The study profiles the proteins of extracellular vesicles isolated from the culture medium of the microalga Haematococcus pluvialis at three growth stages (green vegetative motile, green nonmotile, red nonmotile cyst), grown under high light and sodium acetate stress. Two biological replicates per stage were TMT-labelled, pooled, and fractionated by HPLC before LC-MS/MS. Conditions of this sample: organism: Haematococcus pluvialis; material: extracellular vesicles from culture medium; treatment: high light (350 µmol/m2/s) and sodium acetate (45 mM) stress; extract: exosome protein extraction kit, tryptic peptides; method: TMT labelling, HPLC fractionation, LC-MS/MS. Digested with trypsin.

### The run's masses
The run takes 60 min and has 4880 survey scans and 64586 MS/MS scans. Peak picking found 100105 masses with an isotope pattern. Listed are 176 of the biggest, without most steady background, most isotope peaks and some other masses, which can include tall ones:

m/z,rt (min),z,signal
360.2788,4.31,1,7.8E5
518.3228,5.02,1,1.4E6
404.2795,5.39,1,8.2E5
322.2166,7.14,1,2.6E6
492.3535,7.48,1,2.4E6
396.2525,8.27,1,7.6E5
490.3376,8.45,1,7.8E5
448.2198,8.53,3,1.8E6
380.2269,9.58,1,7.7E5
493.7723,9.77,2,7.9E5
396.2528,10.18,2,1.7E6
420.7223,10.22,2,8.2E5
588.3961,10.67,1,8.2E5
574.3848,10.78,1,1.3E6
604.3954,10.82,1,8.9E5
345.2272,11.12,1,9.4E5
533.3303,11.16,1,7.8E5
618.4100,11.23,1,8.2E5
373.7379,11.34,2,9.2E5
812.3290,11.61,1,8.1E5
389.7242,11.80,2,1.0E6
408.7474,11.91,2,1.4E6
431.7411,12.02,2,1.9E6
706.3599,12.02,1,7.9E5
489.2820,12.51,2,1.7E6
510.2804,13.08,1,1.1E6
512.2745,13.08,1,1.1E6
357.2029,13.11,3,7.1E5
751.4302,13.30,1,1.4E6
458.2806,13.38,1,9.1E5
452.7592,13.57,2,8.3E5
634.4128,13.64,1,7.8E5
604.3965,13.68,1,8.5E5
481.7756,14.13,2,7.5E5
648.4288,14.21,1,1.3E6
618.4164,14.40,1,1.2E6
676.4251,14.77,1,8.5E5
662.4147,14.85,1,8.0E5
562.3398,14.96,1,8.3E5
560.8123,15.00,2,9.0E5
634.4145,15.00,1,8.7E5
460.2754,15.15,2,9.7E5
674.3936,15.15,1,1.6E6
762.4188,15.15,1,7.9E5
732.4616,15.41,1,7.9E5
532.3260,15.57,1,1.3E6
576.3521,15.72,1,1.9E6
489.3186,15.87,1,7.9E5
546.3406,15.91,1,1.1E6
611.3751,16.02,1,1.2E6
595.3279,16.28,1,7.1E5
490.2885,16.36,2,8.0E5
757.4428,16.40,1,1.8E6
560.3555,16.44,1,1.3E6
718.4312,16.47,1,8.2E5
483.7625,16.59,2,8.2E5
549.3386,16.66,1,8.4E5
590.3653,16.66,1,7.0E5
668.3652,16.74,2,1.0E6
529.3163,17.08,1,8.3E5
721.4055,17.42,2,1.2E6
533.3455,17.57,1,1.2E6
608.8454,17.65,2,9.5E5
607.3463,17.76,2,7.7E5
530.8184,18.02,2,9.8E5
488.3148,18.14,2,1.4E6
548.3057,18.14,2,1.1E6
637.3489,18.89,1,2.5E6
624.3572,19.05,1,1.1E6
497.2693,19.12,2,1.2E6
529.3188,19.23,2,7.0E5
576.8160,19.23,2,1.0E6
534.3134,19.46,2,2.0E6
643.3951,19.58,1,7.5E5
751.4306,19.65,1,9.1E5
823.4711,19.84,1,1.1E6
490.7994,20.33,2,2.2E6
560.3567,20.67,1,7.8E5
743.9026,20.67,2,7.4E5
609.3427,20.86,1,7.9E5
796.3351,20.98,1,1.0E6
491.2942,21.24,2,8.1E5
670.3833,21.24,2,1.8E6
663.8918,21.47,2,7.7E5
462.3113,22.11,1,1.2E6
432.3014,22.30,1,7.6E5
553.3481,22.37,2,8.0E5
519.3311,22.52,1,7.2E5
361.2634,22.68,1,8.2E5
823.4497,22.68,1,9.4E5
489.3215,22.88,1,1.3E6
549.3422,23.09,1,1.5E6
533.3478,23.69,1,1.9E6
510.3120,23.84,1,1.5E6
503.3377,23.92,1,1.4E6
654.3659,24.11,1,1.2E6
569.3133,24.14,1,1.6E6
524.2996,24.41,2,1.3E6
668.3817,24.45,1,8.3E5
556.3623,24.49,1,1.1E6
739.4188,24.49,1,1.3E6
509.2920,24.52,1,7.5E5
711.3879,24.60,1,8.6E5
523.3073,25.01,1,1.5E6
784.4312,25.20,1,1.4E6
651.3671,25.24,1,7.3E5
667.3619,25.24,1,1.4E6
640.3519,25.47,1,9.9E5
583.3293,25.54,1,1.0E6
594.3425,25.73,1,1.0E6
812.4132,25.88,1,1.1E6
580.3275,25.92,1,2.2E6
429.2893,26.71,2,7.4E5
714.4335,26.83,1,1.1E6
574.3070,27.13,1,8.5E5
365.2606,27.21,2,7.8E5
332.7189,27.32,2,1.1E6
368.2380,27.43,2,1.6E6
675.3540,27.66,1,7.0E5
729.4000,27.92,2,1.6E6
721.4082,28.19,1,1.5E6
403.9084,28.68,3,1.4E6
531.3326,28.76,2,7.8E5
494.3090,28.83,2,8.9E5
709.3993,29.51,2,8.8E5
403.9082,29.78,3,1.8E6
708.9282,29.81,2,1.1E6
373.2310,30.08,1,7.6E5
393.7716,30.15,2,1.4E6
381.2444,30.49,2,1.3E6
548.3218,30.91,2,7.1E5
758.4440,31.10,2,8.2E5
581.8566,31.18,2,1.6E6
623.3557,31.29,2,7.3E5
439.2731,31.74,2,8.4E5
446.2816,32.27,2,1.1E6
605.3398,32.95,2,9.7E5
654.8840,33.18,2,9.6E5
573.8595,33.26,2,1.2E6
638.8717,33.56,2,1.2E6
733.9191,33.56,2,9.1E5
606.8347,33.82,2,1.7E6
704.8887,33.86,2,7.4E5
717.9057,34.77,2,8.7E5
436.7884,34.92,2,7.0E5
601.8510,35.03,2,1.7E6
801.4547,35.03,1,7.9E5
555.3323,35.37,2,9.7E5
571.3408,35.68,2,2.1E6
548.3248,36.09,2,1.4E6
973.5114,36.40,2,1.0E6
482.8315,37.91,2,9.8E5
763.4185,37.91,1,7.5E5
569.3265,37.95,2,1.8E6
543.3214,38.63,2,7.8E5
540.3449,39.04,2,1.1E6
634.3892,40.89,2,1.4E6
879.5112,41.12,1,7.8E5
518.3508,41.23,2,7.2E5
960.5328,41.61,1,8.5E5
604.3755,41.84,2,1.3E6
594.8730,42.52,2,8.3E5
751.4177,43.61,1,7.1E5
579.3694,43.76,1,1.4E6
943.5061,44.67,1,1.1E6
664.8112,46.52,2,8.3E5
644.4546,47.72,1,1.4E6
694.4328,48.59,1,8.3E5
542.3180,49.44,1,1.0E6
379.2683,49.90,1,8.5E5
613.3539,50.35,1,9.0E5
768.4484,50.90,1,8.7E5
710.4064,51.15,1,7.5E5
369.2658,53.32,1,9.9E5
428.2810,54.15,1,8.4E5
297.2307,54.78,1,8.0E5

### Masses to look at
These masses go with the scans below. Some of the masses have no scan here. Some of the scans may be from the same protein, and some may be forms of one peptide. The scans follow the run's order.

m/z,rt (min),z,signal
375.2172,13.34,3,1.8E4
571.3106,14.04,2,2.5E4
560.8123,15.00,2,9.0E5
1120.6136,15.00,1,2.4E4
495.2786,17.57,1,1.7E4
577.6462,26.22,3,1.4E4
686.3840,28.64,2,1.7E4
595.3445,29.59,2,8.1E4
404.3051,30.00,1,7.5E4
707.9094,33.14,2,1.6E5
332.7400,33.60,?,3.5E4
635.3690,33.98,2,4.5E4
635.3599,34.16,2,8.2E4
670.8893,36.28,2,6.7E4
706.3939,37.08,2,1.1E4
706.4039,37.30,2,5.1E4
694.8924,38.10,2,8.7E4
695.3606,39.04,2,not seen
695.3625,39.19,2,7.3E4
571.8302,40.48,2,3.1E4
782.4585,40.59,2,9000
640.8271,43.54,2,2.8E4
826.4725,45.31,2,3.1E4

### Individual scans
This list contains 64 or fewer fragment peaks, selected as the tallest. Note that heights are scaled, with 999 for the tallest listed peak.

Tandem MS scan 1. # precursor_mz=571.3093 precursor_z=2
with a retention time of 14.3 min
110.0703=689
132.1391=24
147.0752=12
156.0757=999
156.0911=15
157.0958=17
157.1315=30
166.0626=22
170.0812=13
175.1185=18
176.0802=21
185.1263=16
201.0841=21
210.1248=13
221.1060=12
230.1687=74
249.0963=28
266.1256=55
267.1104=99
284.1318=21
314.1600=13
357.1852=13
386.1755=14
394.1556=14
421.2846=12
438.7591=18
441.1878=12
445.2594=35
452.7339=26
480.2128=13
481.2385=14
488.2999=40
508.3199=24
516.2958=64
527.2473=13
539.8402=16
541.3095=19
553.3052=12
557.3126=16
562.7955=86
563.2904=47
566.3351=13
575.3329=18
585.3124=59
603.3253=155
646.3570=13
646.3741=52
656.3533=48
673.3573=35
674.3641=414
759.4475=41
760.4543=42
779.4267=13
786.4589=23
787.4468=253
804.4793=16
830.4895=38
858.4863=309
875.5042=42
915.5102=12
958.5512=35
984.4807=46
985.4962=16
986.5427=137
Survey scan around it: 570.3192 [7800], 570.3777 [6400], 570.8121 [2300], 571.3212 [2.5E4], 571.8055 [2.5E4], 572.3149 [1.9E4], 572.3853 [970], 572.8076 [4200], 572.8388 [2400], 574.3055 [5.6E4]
Shortlist: {"(tmt)-SQASALAQH": "99%"}
Source protein: malate dehydrogenase (HaLaN_13510, A0A699Z4G6, Haematococcus lacustris)
Ion assignments:
  110.07 H immonium
  156.08 y(1)
  157.13 int AL-CO
  185.13 int AL
  230.17 cleaved tag
  266.13 y(2)-H2O
  267.11 y(2)-NH3
  284.13 y(2)
  445.26 b(2)
  488.30 a(3)
  516.30 b(3)
  562.80 p-NH3++
  575.33 a(4)
  585.31 b(4)-H2O
  603.33 b(4)
  646.37 a(5)
  656.35 b(5)-H2O
  674.36 b(5)
  759.45 a(6)
  787.45 b(6)
  830.49 a(7)
  858.49 b(7)
  958.55 a(8)
  986.54 b(8)

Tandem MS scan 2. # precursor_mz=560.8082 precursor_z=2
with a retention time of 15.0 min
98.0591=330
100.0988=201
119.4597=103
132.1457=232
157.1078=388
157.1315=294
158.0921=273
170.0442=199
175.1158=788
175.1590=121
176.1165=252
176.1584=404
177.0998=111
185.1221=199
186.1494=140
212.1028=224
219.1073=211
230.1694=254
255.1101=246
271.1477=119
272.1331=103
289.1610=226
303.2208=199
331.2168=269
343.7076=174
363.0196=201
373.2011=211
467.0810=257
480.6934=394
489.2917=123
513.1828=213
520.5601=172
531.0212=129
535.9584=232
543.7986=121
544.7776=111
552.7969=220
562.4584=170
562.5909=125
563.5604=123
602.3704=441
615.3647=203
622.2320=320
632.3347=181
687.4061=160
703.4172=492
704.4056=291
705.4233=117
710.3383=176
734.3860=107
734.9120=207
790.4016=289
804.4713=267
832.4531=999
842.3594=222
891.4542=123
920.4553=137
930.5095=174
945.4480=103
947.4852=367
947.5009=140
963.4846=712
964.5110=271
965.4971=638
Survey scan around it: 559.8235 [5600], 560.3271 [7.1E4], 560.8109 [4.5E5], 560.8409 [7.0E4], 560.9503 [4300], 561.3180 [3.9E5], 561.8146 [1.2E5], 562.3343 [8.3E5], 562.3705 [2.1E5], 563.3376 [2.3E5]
Shortlist: {"(tmt)-TGTLTENR": "99%"}
Source protein: Calcium-transporting ATPase (HaLaN_13085, A0A699ZCA9, Haematococcus lacustris)
Ion assignments:
  157.11 y(1)-H2O
  158.09 y(1)-NH3
  175.12 y(1)
  230.17 cleaved tag
  272.13 y(2)-NH3
  289.16 y(2)
  303.22 a(1)
  331.22 b(1)
  489.29 b(3)
  602.37 b(4)
  632.33 y(5)
  703.42 b(5)
  790.40 y(7)
  832.45 b(6)

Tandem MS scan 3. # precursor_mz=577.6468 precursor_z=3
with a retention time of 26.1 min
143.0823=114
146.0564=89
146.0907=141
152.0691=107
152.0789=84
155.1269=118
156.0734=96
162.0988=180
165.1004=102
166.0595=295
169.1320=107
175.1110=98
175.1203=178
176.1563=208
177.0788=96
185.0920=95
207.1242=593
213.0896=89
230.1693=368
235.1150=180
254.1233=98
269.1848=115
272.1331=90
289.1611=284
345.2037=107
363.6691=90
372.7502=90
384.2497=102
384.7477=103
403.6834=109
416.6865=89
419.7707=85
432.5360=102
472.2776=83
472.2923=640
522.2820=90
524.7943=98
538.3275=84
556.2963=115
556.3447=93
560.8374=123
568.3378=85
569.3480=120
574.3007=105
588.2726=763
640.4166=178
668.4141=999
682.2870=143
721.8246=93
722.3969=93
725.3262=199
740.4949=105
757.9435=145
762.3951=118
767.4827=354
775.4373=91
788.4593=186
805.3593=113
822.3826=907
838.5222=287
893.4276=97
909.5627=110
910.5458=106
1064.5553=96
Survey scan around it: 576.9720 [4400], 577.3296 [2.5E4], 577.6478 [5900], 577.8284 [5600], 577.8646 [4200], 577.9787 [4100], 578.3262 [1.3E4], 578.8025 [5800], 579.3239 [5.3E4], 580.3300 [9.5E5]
Shortlist: {"(tmt)-LEPVVAAPHSPDNR": "99%"}
Source protein: Aconitase domain-containing protein (HaLaN_00847, A0A699YEI8, Haematococcus lacustris)
Ion assignments:
  143.08 int AA
  175.12 y(1)
  185.09 int SP
  230.17 cleaved tag
  272.13 y(2)-NH3
  289.16 y(2)
  472.29 b(2)
  569.35 b(3)
  588.27 y(5)
  640.42 a(4)
  668.41 b(4)
  725.33 y(6)
  767.48 b(5)
  805.36 y(7)-NH3
  822.38 y(7)
  838.52 b(6)
  893.43 y(8)
  909.56 b(7)

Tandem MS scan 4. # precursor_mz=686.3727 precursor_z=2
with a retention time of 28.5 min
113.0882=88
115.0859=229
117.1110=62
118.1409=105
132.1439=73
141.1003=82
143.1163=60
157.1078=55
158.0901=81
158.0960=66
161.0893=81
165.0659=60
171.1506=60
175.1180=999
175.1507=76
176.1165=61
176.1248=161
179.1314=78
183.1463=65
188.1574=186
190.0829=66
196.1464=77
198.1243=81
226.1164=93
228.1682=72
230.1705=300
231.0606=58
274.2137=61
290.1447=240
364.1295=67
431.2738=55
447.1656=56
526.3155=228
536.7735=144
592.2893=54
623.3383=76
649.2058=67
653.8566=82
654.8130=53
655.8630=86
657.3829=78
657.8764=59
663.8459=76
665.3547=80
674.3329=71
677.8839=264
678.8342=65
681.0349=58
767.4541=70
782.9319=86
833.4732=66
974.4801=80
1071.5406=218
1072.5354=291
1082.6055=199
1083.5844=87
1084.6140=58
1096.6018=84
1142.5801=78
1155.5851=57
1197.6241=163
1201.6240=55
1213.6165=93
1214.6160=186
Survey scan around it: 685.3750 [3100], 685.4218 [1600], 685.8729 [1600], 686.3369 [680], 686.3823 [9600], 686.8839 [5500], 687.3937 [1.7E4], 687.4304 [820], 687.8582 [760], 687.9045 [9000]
Shortlist: {"(tmt)-APQLQLSDDR": "99%"}
Source protein: Set1/Ash2 histone methyltransferase complex subunit ASH2 (HaLaN_26951, A0A6A0A7G9, Haematococcus lacustris)
Ion assignments:
  157.11 y(1)-H2O
  158.09 y(1)-NH3
  175.12 y(1)
  230.17 cleaved tag
  290.14 y(2)
  526.32 b(3)
  767.45 b(5)
  974.48 y(8)
  1071.54 y(9)
  1072.54 y(9) isotope
  1082.61 b(8)
  1197.62 b(9)

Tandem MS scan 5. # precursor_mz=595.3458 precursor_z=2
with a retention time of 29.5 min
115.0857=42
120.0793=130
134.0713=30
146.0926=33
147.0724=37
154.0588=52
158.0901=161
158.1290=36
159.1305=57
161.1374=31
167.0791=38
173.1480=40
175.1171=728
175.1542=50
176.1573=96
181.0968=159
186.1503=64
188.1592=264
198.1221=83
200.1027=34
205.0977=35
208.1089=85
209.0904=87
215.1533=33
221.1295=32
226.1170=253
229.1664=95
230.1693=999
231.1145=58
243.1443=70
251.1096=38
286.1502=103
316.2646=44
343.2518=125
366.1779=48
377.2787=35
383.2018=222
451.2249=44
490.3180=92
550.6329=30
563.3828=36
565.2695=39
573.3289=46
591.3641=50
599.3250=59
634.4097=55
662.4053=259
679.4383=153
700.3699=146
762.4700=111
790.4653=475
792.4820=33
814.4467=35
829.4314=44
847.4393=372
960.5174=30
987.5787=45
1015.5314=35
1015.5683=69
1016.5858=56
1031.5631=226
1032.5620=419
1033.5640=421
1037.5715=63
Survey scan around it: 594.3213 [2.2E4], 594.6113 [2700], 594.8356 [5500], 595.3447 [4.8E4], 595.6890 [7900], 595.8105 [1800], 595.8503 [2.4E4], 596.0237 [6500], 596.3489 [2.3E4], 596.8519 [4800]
Shortlist: {"(tmt)-IFTAQPQR": "99%"}
Source protein: Ser/thr protein kinase (HaLaN_00673, A0A699Y7A4, Haematococcus lacustris)
Ion assignments:
  120.08 F immonium
  158.09 y(1)-NH3
  175.12 y(1)
  230.17 cleaved tag
  286.15 y(2)-NH3
  343.25 b(1)
  383.20 y(3)-NH3
  490.32 b(2)
  563.38 a(3)
  591.36 b(3)
  599.33 y(5)
  634.41 a(4)
  662.41 b(4)
  700.37 y(6)
  762.47 a(5)
  790.47 b(5)
  829.43 y(7)-H2O
  847.44 y(7)
  987.58 a(7)
  1015.57 b(7)

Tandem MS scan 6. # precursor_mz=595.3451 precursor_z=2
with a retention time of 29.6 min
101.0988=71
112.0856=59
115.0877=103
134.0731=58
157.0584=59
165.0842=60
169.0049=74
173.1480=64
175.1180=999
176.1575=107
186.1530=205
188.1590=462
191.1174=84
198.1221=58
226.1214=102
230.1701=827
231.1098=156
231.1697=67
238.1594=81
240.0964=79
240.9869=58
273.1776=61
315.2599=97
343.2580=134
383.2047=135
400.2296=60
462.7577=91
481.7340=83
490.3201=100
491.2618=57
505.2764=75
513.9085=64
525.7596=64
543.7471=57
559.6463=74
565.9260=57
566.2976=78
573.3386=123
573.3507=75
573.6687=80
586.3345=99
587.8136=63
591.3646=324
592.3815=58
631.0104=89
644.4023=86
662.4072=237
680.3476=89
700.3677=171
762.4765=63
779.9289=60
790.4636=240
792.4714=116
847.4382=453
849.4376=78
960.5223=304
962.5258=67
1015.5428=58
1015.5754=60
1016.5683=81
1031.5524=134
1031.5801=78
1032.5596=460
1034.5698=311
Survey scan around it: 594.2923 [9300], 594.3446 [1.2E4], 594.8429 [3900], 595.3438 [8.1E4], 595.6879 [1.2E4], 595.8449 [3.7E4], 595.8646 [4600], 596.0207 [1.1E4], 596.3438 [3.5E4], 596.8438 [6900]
The same precursor as scan 5 and at about the same time. Recurring here: that scan's b(2), b(3), b(4), b(5), b(7), y(1), y(6) and y(7).
Shortlist: {"(tmt)-IFTAQPQR": "99%"}
Source protein: Ser/thr protein kinase (HaLaN_00673, A0A699Y7A4, Haematococcus lacustris)
Ion assignments:
  112.09 R-NH3 immonium
  175.12 y(1)
  230.17 cleaved tag
  315.26 a(1)
  343.26 b(1)
  383.20 y(3)-NH3
  400.23 y(3)
  490.32 b(2)
  573.35 b(3)-H2O
  586.33 p-H2O++
  591.36 b(3)
  644.40 b(4)-H2O
  662.41 b(4)
  700.37 y(6)
  790.46 b(5)
  847.44 y(7)
  1015.58 b(7)

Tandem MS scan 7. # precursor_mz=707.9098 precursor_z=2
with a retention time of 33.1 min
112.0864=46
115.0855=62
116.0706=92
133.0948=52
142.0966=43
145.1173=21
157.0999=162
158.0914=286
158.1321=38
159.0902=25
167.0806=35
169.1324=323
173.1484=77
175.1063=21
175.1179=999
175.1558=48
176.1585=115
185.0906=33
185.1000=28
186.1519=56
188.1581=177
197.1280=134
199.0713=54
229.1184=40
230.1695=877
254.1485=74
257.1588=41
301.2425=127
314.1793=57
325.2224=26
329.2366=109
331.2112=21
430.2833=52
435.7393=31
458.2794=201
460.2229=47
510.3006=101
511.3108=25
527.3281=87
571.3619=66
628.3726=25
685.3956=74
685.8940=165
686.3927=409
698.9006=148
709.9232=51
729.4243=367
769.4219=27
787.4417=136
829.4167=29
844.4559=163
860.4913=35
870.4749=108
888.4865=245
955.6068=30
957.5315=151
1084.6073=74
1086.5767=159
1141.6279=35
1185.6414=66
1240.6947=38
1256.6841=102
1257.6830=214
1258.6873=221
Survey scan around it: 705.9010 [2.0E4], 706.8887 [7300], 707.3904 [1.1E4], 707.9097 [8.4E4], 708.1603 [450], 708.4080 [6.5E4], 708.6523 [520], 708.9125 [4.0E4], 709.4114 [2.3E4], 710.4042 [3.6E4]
Shortlist: {"(tmt)-VEIDTTPVGVR": "99%"}
Source protein: Methyltransf_21 domain-containing protein (HaLaN_13707, A0A699Z3H0, Haematococcus lacustris)
Ion assignments:
  112.09 R-NH3 immonium
  158.09 y(1)-NH3
  169.13 int PV-CO
  175.12 y(1)
  197.13 int PV
  229.12 int ID
  230.17 cleaved tag
  254.15 int PVG
  257.16 y(2)-NH3
  301.24 a(1)
  314.18 y(3)-NH3
  329.24 b(1)
  331.21 y(3)
  430.28 y(4)
  458.28 b(2)
  510.30 y(5)-NH3
  527.33 y(5)
  571.36 b(3)
  628.37 y(6)
  686.39 b(4)
  698.90 p-H2O++
  729.42 y(7)
  769.42 b(5)-H2O
  787.44 b(5)
  844.46 y(8)
  860.49 a(6)
  870.47 b(6)-H2O
  888.49 b(6)
  957.53 y(9)
  1084.61 b(8)
  1086.58 y(10)
  1141.63 b(9)
  1240.69 b(10)

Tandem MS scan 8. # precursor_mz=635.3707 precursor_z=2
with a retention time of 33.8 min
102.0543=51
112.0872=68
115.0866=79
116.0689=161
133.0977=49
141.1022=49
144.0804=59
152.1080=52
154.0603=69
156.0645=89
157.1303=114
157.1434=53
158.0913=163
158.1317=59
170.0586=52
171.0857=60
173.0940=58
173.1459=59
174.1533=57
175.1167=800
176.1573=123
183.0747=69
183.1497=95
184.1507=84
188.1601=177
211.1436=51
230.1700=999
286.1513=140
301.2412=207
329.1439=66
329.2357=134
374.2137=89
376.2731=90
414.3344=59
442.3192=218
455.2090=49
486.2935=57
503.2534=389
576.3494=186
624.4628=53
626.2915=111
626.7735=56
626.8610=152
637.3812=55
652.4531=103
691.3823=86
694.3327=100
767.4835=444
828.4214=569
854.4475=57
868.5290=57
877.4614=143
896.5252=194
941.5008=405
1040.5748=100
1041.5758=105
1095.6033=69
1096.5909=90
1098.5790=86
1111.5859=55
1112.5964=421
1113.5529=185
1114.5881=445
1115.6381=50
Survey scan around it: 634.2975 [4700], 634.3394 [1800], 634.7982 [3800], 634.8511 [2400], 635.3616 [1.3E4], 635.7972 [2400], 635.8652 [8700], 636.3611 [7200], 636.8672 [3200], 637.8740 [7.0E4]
Shortlist: {"(tmt)-VLPLDEAQR": "98%"}
Source protein: Calcium-transporting ATPase (HaLaN_13085, A0A699ZCA9, Haematococcus lacustris)
Ion assignments:
  102.05 E immonium
  112.09 R-NH3 immonium
  158.09 y(1)-NH3
  175.12 y(1)
  183.15 int LP-CO
  211.14 int LP
  230.17 cleaved tag
  286.15 y(2)-NH3
  301.24 a(1)
  329.14 int EAQ
  329.24 b(1)
  374.21 y(3)
  442.32 b(2)
  455.21 int PLDE
  503.25 y(4)
  624.46 a(4)
  626.86 p-NH3++
  652.45 b(4)
  767.48 b(5)
  828.42 y(7)
  868.53 a(6)
  896.53 b(6)
  941.50 y(8)
  1095.60 b(8)

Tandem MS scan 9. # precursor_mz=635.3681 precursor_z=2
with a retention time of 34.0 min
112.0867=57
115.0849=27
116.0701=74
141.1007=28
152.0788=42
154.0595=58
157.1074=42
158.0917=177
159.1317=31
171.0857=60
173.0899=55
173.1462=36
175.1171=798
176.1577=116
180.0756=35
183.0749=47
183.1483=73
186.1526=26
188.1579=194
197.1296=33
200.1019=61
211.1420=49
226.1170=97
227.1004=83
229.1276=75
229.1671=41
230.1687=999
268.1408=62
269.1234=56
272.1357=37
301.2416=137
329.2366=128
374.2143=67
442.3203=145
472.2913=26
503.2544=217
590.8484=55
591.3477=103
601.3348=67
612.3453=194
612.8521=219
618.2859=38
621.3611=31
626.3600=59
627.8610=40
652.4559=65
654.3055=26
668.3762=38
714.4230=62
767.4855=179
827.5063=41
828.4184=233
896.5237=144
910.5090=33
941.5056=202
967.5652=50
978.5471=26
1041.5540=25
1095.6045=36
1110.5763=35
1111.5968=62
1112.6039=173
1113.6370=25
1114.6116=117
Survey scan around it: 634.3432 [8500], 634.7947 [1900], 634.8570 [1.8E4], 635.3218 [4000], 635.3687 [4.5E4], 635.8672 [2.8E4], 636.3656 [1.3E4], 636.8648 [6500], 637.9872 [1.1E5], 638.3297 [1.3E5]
Same precursor as scan 8 and at about the same time. The peaks in common include scan 8's b(5), b(6), b(8), y(1), y(3), y(4), y(7) and y(8).
Shortlist: {"(tmt)-VLPLDEAQR": "99%"}
Source protein: Calcium-transporting ATPase (HaLaN_13085, A0A699ZCA9, Haematococcus lacustris)
Ion assignments:
  112.09 R-NH3 immonium
  157.11 y(1)-H2O
  158.09 y(1)-NH3
  175.12 y(1)
  183.15 int LP-CO
  200.10 int AQ
  211.14 int LP
  230.17 cleaved tag
  301.24 a(1)
  329.24 b(1)
  374.21 y(3)
  442.32 b(2)
  503.25 y(4)
  618.29 y(5)
  626.36 p-H2O++
  652.46 b(4)
  654.31 int PLDEAQ
  767.49 b(5)
  828.42 y(7)
  896.52 b(6)
  941.51 y(8)
  967.57 b(7)
  1095.60 b(8)

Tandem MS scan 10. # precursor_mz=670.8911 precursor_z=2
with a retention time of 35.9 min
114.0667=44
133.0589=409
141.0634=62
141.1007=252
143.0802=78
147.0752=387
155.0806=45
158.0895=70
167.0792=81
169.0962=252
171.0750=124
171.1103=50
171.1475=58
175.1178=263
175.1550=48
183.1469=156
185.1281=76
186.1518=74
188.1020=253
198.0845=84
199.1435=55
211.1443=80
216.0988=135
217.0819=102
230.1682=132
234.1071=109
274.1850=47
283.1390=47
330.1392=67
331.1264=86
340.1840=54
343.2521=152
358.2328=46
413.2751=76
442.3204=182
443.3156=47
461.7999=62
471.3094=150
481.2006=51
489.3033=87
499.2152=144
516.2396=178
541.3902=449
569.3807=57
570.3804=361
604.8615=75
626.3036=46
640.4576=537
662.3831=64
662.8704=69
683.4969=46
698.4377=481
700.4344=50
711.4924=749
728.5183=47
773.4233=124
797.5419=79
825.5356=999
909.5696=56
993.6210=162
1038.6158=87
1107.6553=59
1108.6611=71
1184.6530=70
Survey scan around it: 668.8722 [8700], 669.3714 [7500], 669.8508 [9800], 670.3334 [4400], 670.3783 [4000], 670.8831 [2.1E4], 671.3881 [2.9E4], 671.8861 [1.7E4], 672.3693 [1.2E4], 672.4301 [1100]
Shortlist: {"(tmt)-IVVVANPANTN": "99%"}
Source protein: malate dehydrogenase (HaLaN_13510, A0A699Z4G6, Haematococcus lacustris)
Ion assignments:
  133.06 y(1)
  141.10 int PA-CO
  169.10 int PA
  171.11 int VA
  171.15 int VV-CO
  199.14 int VV
  216.10 y(2)-H2O
  217.08 y(2)-NH3
  230.17 cleaved tag
  234.11 y(2)
  283.14 int ANP
  330.14 y(3)-H2O
  331.13 y(3)-NH3
  343.25 b(1)
  442.32 b(2)
  499.22 y(5)-NH3
  516.24 y(5)
  541.39 b(3)
  640.46 b(4)
  662.38 p-NH3++
  683.50 a(5)
  711.49 b(5)
  797.54 a(6)
  825.54 b(6)
  993.62 b(8)
  1107.66 b(9)
  1108.66 b(9) isotope

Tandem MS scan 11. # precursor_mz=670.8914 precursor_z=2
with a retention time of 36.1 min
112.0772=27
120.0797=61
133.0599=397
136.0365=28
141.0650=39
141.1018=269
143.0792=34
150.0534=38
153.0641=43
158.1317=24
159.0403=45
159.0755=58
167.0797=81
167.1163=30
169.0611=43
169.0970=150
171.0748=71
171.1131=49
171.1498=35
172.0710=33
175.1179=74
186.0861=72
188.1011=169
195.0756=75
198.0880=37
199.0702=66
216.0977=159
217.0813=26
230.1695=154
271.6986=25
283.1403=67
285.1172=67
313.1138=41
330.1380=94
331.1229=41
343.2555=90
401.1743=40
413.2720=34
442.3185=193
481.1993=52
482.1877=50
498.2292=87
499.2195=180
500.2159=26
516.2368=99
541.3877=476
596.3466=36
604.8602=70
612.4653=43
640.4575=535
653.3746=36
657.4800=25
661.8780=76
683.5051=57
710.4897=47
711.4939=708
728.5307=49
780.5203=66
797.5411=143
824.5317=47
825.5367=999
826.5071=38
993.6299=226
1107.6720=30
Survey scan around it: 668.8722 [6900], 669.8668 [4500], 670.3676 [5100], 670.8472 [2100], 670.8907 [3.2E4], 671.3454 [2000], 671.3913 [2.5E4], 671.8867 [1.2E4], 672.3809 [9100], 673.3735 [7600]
Same precursor as scan 10 and at about the same time. Shared peaks include that scan's b(3), b(4), b(5), b(6), b(8), b(9), y(1) and y(5).
Shortlist: {"(tmt)-IVVVANPANTN": "99%"}
Source protein: malate dehydrogenase (HaLaN_13510, A0A699Z4G6, Haematococcus lacustris)
Ion assignments:
  133.06 y(1)
  141.10 int PA-CO
  169.10 int PA
  171.11 int VA
  186.09 int AN
  216.10 y(2)-H2O
  217.08 y(2)-NH3
  230.17 cleaved tag
  283.14 int ANP
  330.14 y(3)-H2O
  331.12 y(3)-NH3
  343.26 b(1)
  401.17 y(4)-H2O
  442.32 b(2)
  498.23 y(5)-H2O
  499.22 y(5)-NH3
  516.24 y(5)
  541.39 b(3)
  612.47 a(4)
  640.46 b(4)
  661.88 p-H2O++
  711.49 b(5)
  797.54 a(6)
  825.54 b(6)
  993.63 b(8)
  1107.67 b(9)

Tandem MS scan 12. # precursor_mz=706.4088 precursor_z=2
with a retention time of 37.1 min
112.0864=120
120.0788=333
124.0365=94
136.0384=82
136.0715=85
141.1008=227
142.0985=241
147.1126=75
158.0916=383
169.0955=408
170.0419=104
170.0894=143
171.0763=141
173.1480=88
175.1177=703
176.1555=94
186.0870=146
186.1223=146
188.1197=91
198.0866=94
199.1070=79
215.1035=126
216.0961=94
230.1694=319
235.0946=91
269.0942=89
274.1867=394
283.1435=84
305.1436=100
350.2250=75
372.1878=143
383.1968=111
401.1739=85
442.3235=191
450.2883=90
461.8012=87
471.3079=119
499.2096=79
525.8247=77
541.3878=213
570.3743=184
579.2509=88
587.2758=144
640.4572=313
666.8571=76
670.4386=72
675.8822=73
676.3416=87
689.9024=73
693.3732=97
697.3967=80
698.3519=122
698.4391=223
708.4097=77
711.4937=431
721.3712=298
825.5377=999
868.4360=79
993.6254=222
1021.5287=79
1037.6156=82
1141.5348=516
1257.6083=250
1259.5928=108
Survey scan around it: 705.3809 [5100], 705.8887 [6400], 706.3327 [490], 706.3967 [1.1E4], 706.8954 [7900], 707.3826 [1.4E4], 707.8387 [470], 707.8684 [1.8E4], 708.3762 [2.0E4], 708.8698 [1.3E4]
Against scan 11, the neutral mass is about 71.03 Da heavier. Recurring here: scan 11's b(2), b(3), b(4), b(5), b(6) and b(8). Moved by the same mass: that scan's y(5) to 587.28 (y(6) here).
Shortlist: {"(tmt)-IVVVANPANTNA": "99%"}
Source protein: malate dehydrogenase (HaLaN_13510, A0A699Z4G6, Haematococcus lacustris)
Ion assignments:
  186.09 y(2)-H2O
  230.17 cleaved tag
  305.14 y(3)
  401.17 y(4)-H2O
  442.32 b(2)
  541.39 b(3)
  587.28 y(6)
  640.46 b(4)
  697.40 p-H2O++
  711.49 b(5)
  825.54 b(6)
  993.63 b(8)

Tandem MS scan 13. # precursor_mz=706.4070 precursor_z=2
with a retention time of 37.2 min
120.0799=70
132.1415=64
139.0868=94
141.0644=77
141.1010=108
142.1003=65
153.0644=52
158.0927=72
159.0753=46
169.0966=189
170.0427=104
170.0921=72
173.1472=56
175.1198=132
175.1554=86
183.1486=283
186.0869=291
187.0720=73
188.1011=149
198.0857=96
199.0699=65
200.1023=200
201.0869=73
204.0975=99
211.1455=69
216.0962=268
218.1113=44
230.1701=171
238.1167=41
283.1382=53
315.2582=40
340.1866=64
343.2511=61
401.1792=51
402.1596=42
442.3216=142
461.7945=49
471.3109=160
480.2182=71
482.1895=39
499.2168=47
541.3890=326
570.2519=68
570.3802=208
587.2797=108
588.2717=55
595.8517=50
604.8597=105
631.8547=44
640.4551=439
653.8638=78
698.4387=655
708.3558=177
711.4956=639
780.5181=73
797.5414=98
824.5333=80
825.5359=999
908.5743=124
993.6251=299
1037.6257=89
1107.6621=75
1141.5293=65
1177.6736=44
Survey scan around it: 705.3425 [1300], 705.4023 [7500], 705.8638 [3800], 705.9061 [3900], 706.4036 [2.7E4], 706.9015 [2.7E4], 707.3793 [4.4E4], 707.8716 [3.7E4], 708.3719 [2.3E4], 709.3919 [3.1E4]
Same precursor as scan 12 and at about the same time. The peaks in common include that scan's b(2), b(3), b(4), b(5), b(6), b(8) and y(6).
Shortlist: {"(tmt)-IVVVANPANTNA": "99%"}
Source protein: malate dehydrogenase (HaLaN_13510, A0A699Z4G6, Haematococcus lacustris)
Ion assignments:
  186.09 y(2)-H2O
  187.07 y(2)-NH3
  204.10 y(2)
  230.17 cleaved tag
  283.14 int ANP
  315.26 a(1)
  343.25 b(1)
  401.18 y(4)-H2O
  402.16 y(4)-NH3
  442.32 b(2)
  541.39 b(3)
  570.25 y(6)-NH3
  587.28 y(6)
  640.46 b(4)
  711.50 b(5)
  797.54 a(6)
  825.54 b(6)
  993.63 b(8)
  1107.66 b(9)

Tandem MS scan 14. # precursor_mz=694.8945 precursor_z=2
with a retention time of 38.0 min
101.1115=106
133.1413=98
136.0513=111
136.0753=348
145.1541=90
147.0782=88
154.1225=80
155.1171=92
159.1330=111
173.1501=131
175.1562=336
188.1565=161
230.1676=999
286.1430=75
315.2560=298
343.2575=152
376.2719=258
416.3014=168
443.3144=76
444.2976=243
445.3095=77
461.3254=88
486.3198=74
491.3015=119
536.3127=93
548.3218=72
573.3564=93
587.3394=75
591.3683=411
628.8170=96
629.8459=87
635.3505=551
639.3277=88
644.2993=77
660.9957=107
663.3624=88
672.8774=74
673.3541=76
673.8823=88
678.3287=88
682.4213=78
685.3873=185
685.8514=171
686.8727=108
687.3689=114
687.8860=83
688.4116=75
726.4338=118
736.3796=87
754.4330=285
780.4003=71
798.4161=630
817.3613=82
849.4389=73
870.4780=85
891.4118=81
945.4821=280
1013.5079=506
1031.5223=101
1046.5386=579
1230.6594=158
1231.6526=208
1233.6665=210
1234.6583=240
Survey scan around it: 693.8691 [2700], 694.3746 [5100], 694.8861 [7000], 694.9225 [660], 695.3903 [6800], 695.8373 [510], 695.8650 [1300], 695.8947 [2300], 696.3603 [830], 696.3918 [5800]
Shortlist: {"(tmt)-ITFYSGDK(tmt)": "99%"}
Source protein: NADH-ubiquinone oxidoreductase chain 5 (nad5, A0A5B9R233, Haematococcus lacustris)
Ion assignments:
  136.08 Y immonium
  230.17 cleaved tag
  315.26 a(1)
  343.26 b(1)
  376.27 y(1)
  416.30 a(2)
  444.30 b(2)
  491.30 y(2)
  548.32 y(3)
  573.36 b(3)-H2O
  591.37 b(3)
  635.35 y(4)
  726.43 a(4)
  754.43 b(4)
  780.40 y(5)-H2O
  798.42 y(5)
  945.48 y(6)
  1013.51 b(7)
  1046.54 y(7)

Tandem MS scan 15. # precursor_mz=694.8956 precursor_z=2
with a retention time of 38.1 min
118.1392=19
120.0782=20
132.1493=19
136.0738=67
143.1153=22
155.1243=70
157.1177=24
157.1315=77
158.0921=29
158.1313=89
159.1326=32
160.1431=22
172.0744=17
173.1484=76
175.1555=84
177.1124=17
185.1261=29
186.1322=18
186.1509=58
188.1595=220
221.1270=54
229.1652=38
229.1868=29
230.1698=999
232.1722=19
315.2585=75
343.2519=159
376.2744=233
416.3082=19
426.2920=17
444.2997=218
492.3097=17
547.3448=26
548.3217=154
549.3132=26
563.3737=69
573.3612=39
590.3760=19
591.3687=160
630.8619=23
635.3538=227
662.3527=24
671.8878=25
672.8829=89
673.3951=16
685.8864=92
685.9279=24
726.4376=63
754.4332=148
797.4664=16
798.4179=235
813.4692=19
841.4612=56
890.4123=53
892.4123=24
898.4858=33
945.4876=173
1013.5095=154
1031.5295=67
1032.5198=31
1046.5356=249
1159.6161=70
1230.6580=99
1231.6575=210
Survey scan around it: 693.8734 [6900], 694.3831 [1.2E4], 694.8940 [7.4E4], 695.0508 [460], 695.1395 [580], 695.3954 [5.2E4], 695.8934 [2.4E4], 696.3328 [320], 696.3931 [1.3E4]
The same precursor as scan 14 and at about the same time. Recurring here: scan 14's b(4), b(7), y(1), y(3), y(4), y(5), y(6) and y(7).
Shortlist: {"(tmt)-ITFYSGDK(tmt)": "99%"}
Source protein: NADH-ubiquinone oxidoreductase chain 5 (nad5, A0A5B9R233, Haematococcus lacustris)
Ion assignments:
  120.08 F immonium
  136.07 Y immonium
  230.17 cleaved tag
  315.26 a(1)
  343.25 b(1)
  376.27 y(1)
  416.31 a(2)
  426.29 b(2)-H2O
  444.30 b(2)
  548.32 y(3)
  563.37 a(3)
  573.36 b(3)-H2O
  591.37 b(3)
  635.35 y(4)
  685.89 p-H2O++
  726.44 a(4)
  754.43 b(4)
  798.42 y(5)
  813.47 a(5)
  841.46 b(5)
  898.49 b(6)
  945.49 y(6)
  1013.51 b(7)
  1046.54 y(7)

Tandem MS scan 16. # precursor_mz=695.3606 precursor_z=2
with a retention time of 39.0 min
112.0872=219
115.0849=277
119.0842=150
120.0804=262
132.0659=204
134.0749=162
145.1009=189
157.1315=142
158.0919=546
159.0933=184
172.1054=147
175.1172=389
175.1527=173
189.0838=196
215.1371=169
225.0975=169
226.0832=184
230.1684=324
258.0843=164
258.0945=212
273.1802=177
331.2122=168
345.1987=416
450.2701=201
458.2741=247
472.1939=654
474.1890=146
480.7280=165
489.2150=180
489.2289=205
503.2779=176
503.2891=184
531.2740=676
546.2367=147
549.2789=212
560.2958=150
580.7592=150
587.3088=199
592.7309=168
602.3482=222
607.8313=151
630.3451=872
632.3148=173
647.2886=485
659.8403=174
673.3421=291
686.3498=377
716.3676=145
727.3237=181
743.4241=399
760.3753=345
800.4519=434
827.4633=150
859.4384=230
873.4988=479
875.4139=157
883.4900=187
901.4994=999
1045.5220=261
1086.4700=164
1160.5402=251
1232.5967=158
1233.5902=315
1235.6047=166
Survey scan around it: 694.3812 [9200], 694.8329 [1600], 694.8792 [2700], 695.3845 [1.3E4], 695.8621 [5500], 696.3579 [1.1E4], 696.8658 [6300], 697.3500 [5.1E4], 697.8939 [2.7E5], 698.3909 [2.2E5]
Shortlist: {"(tmt)-DWVLGTPC(cam)GR": "99%"}
Source protein: malate dehydrogenase (HaLaN_13510, A0A699Z4G6, Haematococcus lacustris)
Ion assignments:
  112.09 R-NH3 immonium
  158.09 y(1)-NH3
  159.09 W immonium
  175.12 y(1)
  230.17 cleaved tag
  345.20 b(1)
  472.19 y(4)-NH3
  489.23 y(4)
  503.28 a(2)
  531.27 b(2)
  602.35 a(3)
  630.35 b(3)
  647.29 y(6)
  686.35 p-H2O++
  743.42 b(4)
  760.38 y(7)
  800.45 b(5)
  859.44 y(8)
  873.50 a(6)
  883.49 b(6)-H2O
  901.50 b(6)
  1045.52 y(9)

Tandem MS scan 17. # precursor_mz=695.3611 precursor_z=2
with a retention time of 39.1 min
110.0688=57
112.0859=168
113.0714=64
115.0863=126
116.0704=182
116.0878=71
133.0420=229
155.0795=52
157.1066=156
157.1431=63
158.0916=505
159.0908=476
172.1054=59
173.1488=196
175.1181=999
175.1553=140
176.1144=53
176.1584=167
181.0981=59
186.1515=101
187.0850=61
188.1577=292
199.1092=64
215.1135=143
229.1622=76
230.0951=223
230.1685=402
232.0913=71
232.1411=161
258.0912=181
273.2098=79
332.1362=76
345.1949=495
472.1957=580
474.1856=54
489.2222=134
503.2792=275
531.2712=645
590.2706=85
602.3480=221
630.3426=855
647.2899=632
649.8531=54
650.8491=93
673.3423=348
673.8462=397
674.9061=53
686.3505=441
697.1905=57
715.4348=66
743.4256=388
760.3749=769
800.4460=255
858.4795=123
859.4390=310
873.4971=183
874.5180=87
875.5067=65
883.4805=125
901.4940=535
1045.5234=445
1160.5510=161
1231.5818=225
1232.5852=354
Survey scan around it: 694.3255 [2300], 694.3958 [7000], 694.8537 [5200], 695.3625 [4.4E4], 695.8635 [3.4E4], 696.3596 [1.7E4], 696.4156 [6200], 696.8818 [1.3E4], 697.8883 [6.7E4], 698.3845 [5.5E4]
The same precursor as scan 16 and at about the same time. Recurring here: that scan's b(5), b(6), y(1), y(4), y(6), y(7), y(8) and y(9).
Shortlist: {"(tmt)-DWVLGTPC(cam)GR": "99%"}
Source protein: malate dehydrogenase (HaLaN_13510, A0A699Z4G6, Haematococcus lacustris)
Ion assignments:
  112.09 R-NH3 immonium
  133.04 C(cam) immonium
  157.11 y(1)-H2O
  158.09 y(1)-NH3
  159.09 W immonium
  175.12 y(1)
  215.11 y(2)-NH3
  230.10 int PC(cam)-CO
  230.17 cleaved tag
  232.14 y(2)
  258.09 int PC(cam)
  345.19 b(1)
  472.20 y(4)-NH3
  489.22 y(4)
  503.28 a(2)
  531.27 b(2)
  590.27 y(5)
  602.35 a(3)
  630.34 b(3)
  647.29 y(6)
  686.35 p-H2O++
  715.43 a(4)
  743.43 b(4)
  760.37 y(7)
  800.45 b(5)
  859.44 y(8)
  873.50 a(6)
  883.48 b(6)-H2O
  901.49 b(6)
  1045.52 y(9)

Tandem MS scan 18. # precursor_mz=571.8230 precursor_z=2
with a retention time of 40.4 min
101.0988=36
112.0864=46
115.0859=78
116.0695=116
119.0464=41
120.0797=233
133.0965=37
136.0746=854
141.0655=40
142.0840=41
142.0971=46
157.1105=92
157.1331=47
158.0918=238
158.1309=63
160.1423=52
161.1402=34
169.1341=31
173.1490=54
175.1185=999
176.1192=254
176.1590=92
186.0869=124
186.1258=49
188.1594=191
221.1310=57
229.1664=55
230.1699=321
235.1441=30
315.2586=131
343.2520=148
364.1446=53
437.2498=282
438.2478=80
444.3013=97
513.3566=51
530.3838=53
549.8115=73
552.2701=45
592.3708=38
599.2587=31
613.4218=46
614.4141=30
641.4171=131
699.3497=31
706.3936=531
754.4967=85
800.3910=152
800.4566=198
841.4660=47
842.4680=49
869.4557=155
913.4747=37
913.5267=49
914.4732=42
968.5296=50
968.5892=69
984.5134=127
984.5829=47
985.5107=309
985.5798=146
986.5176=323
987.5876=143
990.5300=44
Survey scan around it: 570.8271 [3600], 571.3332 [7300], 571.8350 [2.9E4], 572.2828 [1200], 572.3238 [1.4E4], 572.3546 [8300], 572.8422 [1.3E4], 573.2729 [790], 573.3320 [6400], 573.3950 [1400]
Shortlist: {"(tmt)-ITFDYVR": "85%"}
Source protein: Aconitase domain-containing protein (HaLaN_00847, A0A699YEI8, Haematococcus lacustris)
Ion assignments:
  112.09 R-NH3 immonium
  120.08 F immonium
  136.07 Y immonium
  158.09 y(1)-NH3
  175.12 y(1)
  230.17 cleaved tag
  315.26 a(1)
  343.25 b(1)
  437.25 y(3)
  444.30 b(2)
  552.27 y(4)
  699.35 y(5)
  706.39 b(4)
  800.39 y(6)
  841.47 a(5)
  842.47 a(5) isotope
  869.46 b(5)
  968.53 b(6)

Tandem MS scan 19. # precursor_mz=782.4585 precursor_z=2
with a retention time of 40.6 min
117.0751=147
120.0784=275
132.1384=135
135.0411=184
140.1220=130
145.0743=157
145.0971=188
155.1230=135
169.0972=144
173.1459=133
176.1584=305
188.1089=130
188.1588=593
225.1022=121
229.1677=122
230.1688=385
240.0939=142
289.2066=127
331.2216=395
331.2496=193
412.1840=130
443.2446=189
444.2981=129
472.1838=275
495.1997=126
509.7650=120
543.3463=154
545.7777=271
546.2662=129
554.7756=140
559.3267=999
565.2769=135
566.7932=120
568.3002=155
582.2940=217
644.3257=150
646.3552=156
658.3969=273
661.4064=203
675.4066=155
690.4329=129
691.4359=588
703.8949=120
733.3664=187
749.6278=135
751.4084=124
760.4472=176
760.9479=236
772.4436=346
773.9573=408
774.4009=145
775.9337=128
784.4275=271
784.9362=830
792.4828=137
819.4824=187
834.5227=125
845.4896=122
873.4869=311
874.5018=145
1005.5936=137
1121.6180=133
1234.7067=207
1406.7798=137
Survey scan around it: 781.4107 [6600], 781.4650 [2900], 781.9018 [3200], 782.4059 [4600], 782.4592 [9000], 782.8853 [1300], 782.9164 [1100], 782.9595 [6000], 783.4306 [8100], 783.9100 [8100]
Shortlist: {"(tmt)-TLDVNTPFAK(tmt)": "99%"}
Source protein: Putative transporter C3B8.04c (HaLaN_18974, A0A699ZFW9, Haematococcus lacustris)
Ion assignments:
  120.08 F immonium
  230.17 cleaved tag
  331.22 b(1)
  444.30 b(2)
  559.33 b(3)
  658.40 b(4)
  691.44 y(4)
  772.44 b(5)
  773.96 p-NH3++
  792.48 y(5)
  845.49 a(6)
  873.49 b(6)
  1005.59 y(7)

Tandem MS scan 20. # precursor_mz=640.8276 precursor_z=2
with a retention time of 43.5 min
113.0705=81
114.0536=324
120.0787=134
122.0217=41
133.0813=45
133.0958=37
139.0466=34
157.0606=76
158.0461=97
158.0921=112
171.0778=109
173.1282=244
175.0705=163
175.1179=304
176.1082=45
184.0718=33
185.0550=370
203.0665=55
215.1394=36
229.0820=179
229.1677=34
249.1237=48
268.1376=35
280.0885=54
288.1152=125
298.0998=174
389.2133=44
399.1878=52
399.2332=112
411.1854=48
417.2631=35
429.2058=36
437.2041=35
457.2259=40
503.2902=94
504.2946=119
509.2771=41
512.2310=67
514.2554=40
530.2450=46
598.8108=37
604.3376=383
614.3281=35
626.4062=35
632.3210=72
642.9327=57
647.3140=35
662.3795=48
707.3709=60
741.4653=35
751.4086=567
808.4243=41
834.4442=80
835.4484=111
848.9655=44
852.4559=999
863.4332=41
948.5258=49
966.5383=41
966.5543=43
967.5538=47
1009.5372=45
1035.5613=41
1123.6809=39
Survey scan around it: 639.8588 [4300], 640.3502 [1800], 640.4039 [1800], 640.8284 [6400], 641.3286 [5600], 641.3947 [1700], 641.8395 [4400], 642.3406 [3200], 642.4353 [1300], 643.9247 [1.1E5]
Shortlist: {"(ac)-ADSLTFTSLQR": "99%"}
Source protein: Uncharacterized protein (HaLaN_03443, A0A699YZB9, Haematococcus lacustris)
Ion assignments:
  114.05 b(1)
  120.08 F immonium
  158.09 y(1)-NH3
  175.07 int DS-CO
  175.12 y(1)
  185.06 int DS-H2O
  203.07 int DS
  215.14 int LT
  229.08 b(2)
  249.12 int TF
  288.12 a(3)
  298.10 b(3)-H2O
  399.23 y(3)-NH3
  411.19 b(4)-H2O
  429.21 b(4)
  437.20 int TFTS
  503.29 y(4)
  512.23 b(5)-H2O
  530.25 b(5)
  604.34 y(5)
  632.32 p-NH3++
  751.41 y(6)
  834.44 y(7)-H2O
  852.46 y(7)
  948.53 y(8)-NH3
  1035.56 y(9)-NH3

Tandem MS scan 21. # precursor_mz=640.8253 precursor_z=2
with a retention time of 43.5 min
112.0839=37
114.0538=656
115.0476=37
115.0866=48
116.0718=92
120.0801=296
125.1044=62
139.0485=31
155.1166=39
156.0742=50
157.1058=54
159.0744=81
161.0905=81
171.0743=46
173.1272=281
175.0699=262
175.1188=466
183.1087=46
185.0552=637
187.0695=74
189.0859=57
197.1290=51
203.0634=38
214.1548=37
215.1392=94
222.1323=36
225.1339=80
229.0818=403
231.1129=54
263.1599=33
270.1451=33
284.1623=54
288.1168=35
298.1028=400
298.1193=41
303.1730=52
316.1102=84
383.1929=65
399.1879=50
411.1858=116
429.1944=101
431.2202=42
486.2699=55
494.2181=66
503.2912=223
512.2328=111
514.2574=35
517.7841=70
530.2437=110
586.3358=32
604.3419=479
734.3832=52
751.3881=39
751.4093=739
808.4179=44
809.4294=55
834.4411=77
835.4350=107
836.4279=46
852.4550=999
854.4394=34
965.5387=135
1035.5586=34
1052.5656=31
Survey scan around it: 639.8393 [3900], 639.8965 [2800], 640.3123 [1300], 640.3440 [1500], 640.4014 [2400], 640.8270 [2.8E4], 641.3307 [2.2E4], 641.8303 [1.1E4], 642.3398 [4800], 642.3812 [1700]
Same precursor as scan 20 and at about the same time. Recurring here: that scan's b(2), b(4), b(5), y(1), y(4), y(5), y(6) and y(7).
Shortlist: {"(ac)-ADSLTFTSLQR": "99%"}
Source protein: Uncharacterized protein (HaLaN_03443, A0A699YZB9, Haematococcus lacustris)
Ion assignments:
  114.05 b(1)
  120.08 F immonium
  161.09 int TS-CO
  171.07 int TS-H2O
  175.07 int DS-CO
  175.12 y(1)
  185.06 int DS-H2O
  189.09 int TS
  197.13 int LT-H2O
  203.06 int DS
  215.14 int LT
  229.08 b(2)
  288.12 a(3)
  298.10 b(3)-H2O
  303.17 y(2)
  316.11 b(3)
  411.19 b(4)-H2O
  429.19 b(4)
  486.27 y(4)-NH3
  503.29 y(4)
  512.23 b(5)-H2O
  517.78 y(9)-H2O++
  530.24 b(5)
  586.34 y(5)-H2O
  604.34 y(5)
  734.38 y(6)-NH3
  751.41 y(6)
  834.44 y(7)-H2O
  835.44 y(7)-NH3
  852.46 y(7)
  965.54 y(8)
  1035.56 y(9)-NH3
  1052.57 y(9)

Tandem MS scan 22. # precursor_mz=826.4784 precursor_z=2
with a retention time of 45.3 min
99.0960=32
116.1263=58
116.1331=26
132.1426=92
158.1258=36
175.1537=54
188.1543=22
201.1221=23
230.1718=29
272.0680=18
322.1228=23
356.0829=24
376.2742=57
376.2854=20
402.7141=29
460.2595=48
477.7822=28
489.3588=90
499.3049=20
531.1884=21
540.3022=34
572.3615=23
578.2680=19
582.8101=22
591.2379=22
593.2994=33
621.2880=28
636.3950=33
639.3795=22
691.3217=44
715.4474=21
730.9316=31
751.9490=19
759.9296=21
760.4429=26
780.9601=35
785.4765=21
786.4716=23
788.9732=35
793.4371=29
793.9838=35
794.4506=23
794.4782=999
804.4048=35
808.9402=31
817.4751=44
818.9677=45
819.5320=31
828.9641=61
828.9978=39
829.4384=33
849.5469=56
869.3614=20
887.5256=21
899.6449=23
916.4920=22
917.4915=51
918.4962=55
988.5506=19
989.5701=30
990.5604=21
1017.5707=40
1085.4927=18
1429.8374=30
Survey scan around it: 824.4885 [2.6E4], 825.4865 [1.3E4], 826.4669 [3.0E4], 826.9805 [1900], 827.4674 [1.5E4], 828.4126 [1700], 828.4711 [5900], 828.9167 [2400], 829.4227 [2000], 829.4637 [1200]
Shortlist: {"(tmt)-TEC(cam)ALLVM(ox)LK(tmt)": "90%"}
Source protein: Calcium-transporting ATPase (HaLaN_13085, A0A699ZCA9, Haematococcus lacustris)
Ion assignments:
  376.27 y(1)
  460.26 b(2)
  489.36 y(2)
  636.40 y(3)
  691.32 b(4)
  794.48 p-CH4SO++
  804.40 b(5)
  817.48 p-H2O++
  917.49 b(6)
  918.50 b(6) isotope

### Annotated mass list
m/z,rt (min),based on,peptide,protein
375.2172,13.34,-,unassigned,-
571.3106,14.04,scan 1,(tmt)-SQASALAQH,malate dehydrogenase (A0A699Z4G6)
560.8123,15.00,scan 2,(tmt)-TGTLTENR,Calcium-transporting ATPase (A0A699ZCA9)
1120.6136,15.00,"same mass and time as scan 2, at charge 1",(tmt)-TGTLTENR,Calcium-transporting ATPase (A0A699ZCA9)
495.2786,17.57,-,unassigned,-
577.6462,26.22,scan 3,(tmt)-LEPVVAAPHSPDNR,Aconitase domain-containing protein (A0A699YEI8)
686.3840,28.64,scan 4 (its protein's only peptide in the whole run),(tmt)-APQLQLSDDR,Set1/Ash2 histone methyltransferase complex subunit ASH2 (A0A6A0A7G9) (rests on one peptide)
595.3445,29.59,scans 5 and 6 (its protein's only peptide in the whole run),(tmt)-IFTAQPQR,Ser/thr protein kinase (A0A699Y7A4) (rests on one peptide)
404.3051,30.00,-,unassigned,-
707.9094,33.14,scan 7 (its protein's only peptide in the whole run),(tmt)-VEIDTTPVGVR,Methyltransf_21 domain-containing protein (A0A699Z3H0) (rests on one peptide)
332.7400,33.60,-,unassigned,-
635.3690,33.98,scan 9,(tmt)-VLPLDEAQR,Calcium-transporting ATPase (A0A699ZCA9)
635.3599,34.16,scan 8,(tmt)-VLPLDEAQR,Calcium-transporting ATPase (A0A699ZCA9)
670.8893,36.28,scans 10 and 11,(tmt)-IVVVANPANTN,malate dehydrogenase (A0A699Z4G6)
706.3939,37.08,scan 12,(tmt)-IVVVANPANTNA,malate dehydrogenase (A0A699Z4G6)
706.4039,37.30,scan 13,(tmt)-IVVVANPANTNA,malate dehydrogenase (A0A699Z4G6)
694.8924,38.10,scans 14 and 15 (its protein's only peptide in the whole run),(tmt)-ITFYSGDK(tmt),nad5 (rests on one peptide)
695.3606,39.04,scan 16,(tmt)-DWVLGTPC(cam)GR,malate dehydrogenase (A0A699Z4G6)
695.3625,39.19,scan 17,(tmt)-DWVLGTPC(cam)GR,malate dehydrogenase (A0A699Z4G6)
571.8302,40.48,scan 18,(tmt)-ITFDYVR,Aconitase domain-containing protein (A0A699YEI8)
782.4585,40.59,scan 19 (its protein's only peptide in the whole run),(tmt)-TLDVNTPFAK(tmt),Putative transporter C3B8.04c (A0A699ZFW9) (rests on one peptide)
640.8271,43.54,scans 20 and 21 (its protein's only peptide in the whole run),(ac)-ADSLTFTSLQR,Uncharacterized protein (A0A699YZB9) (rests on one peptide)
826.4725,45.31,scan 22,(tmt)-TEC(cam)ALLVM(ox)LK(tmt),Calcium-transporting ATPase (A0A699ZCA9)

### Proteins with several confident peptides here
- Scans 1, 10, 11, 12, 13, 16 and 17: 4 peptides of malate dehydrogenase (HaLaN_13510, A0A699Z4G6, Haematococcus lacustris). These scans cover residues 347-355, 362-373 and 488-497 of its 535 residues.
- Scans 2, 8, 9 and 22: 3 peptides of Calcium-transporting ATPase (HaLaN_13085, A0A699ZCA9, Haematococcus lacustris). These scans cover residues 44-51, 102-111 and 176-184 of its 192 residues.
- Scans 3 and 18: 2 peptides of Aconitase domain-containing protein (HaLaN_00847, A0A699YEI8, Haematococcus lacustris). These scans cover residues 280-286 and 315-328 of its 480 residues.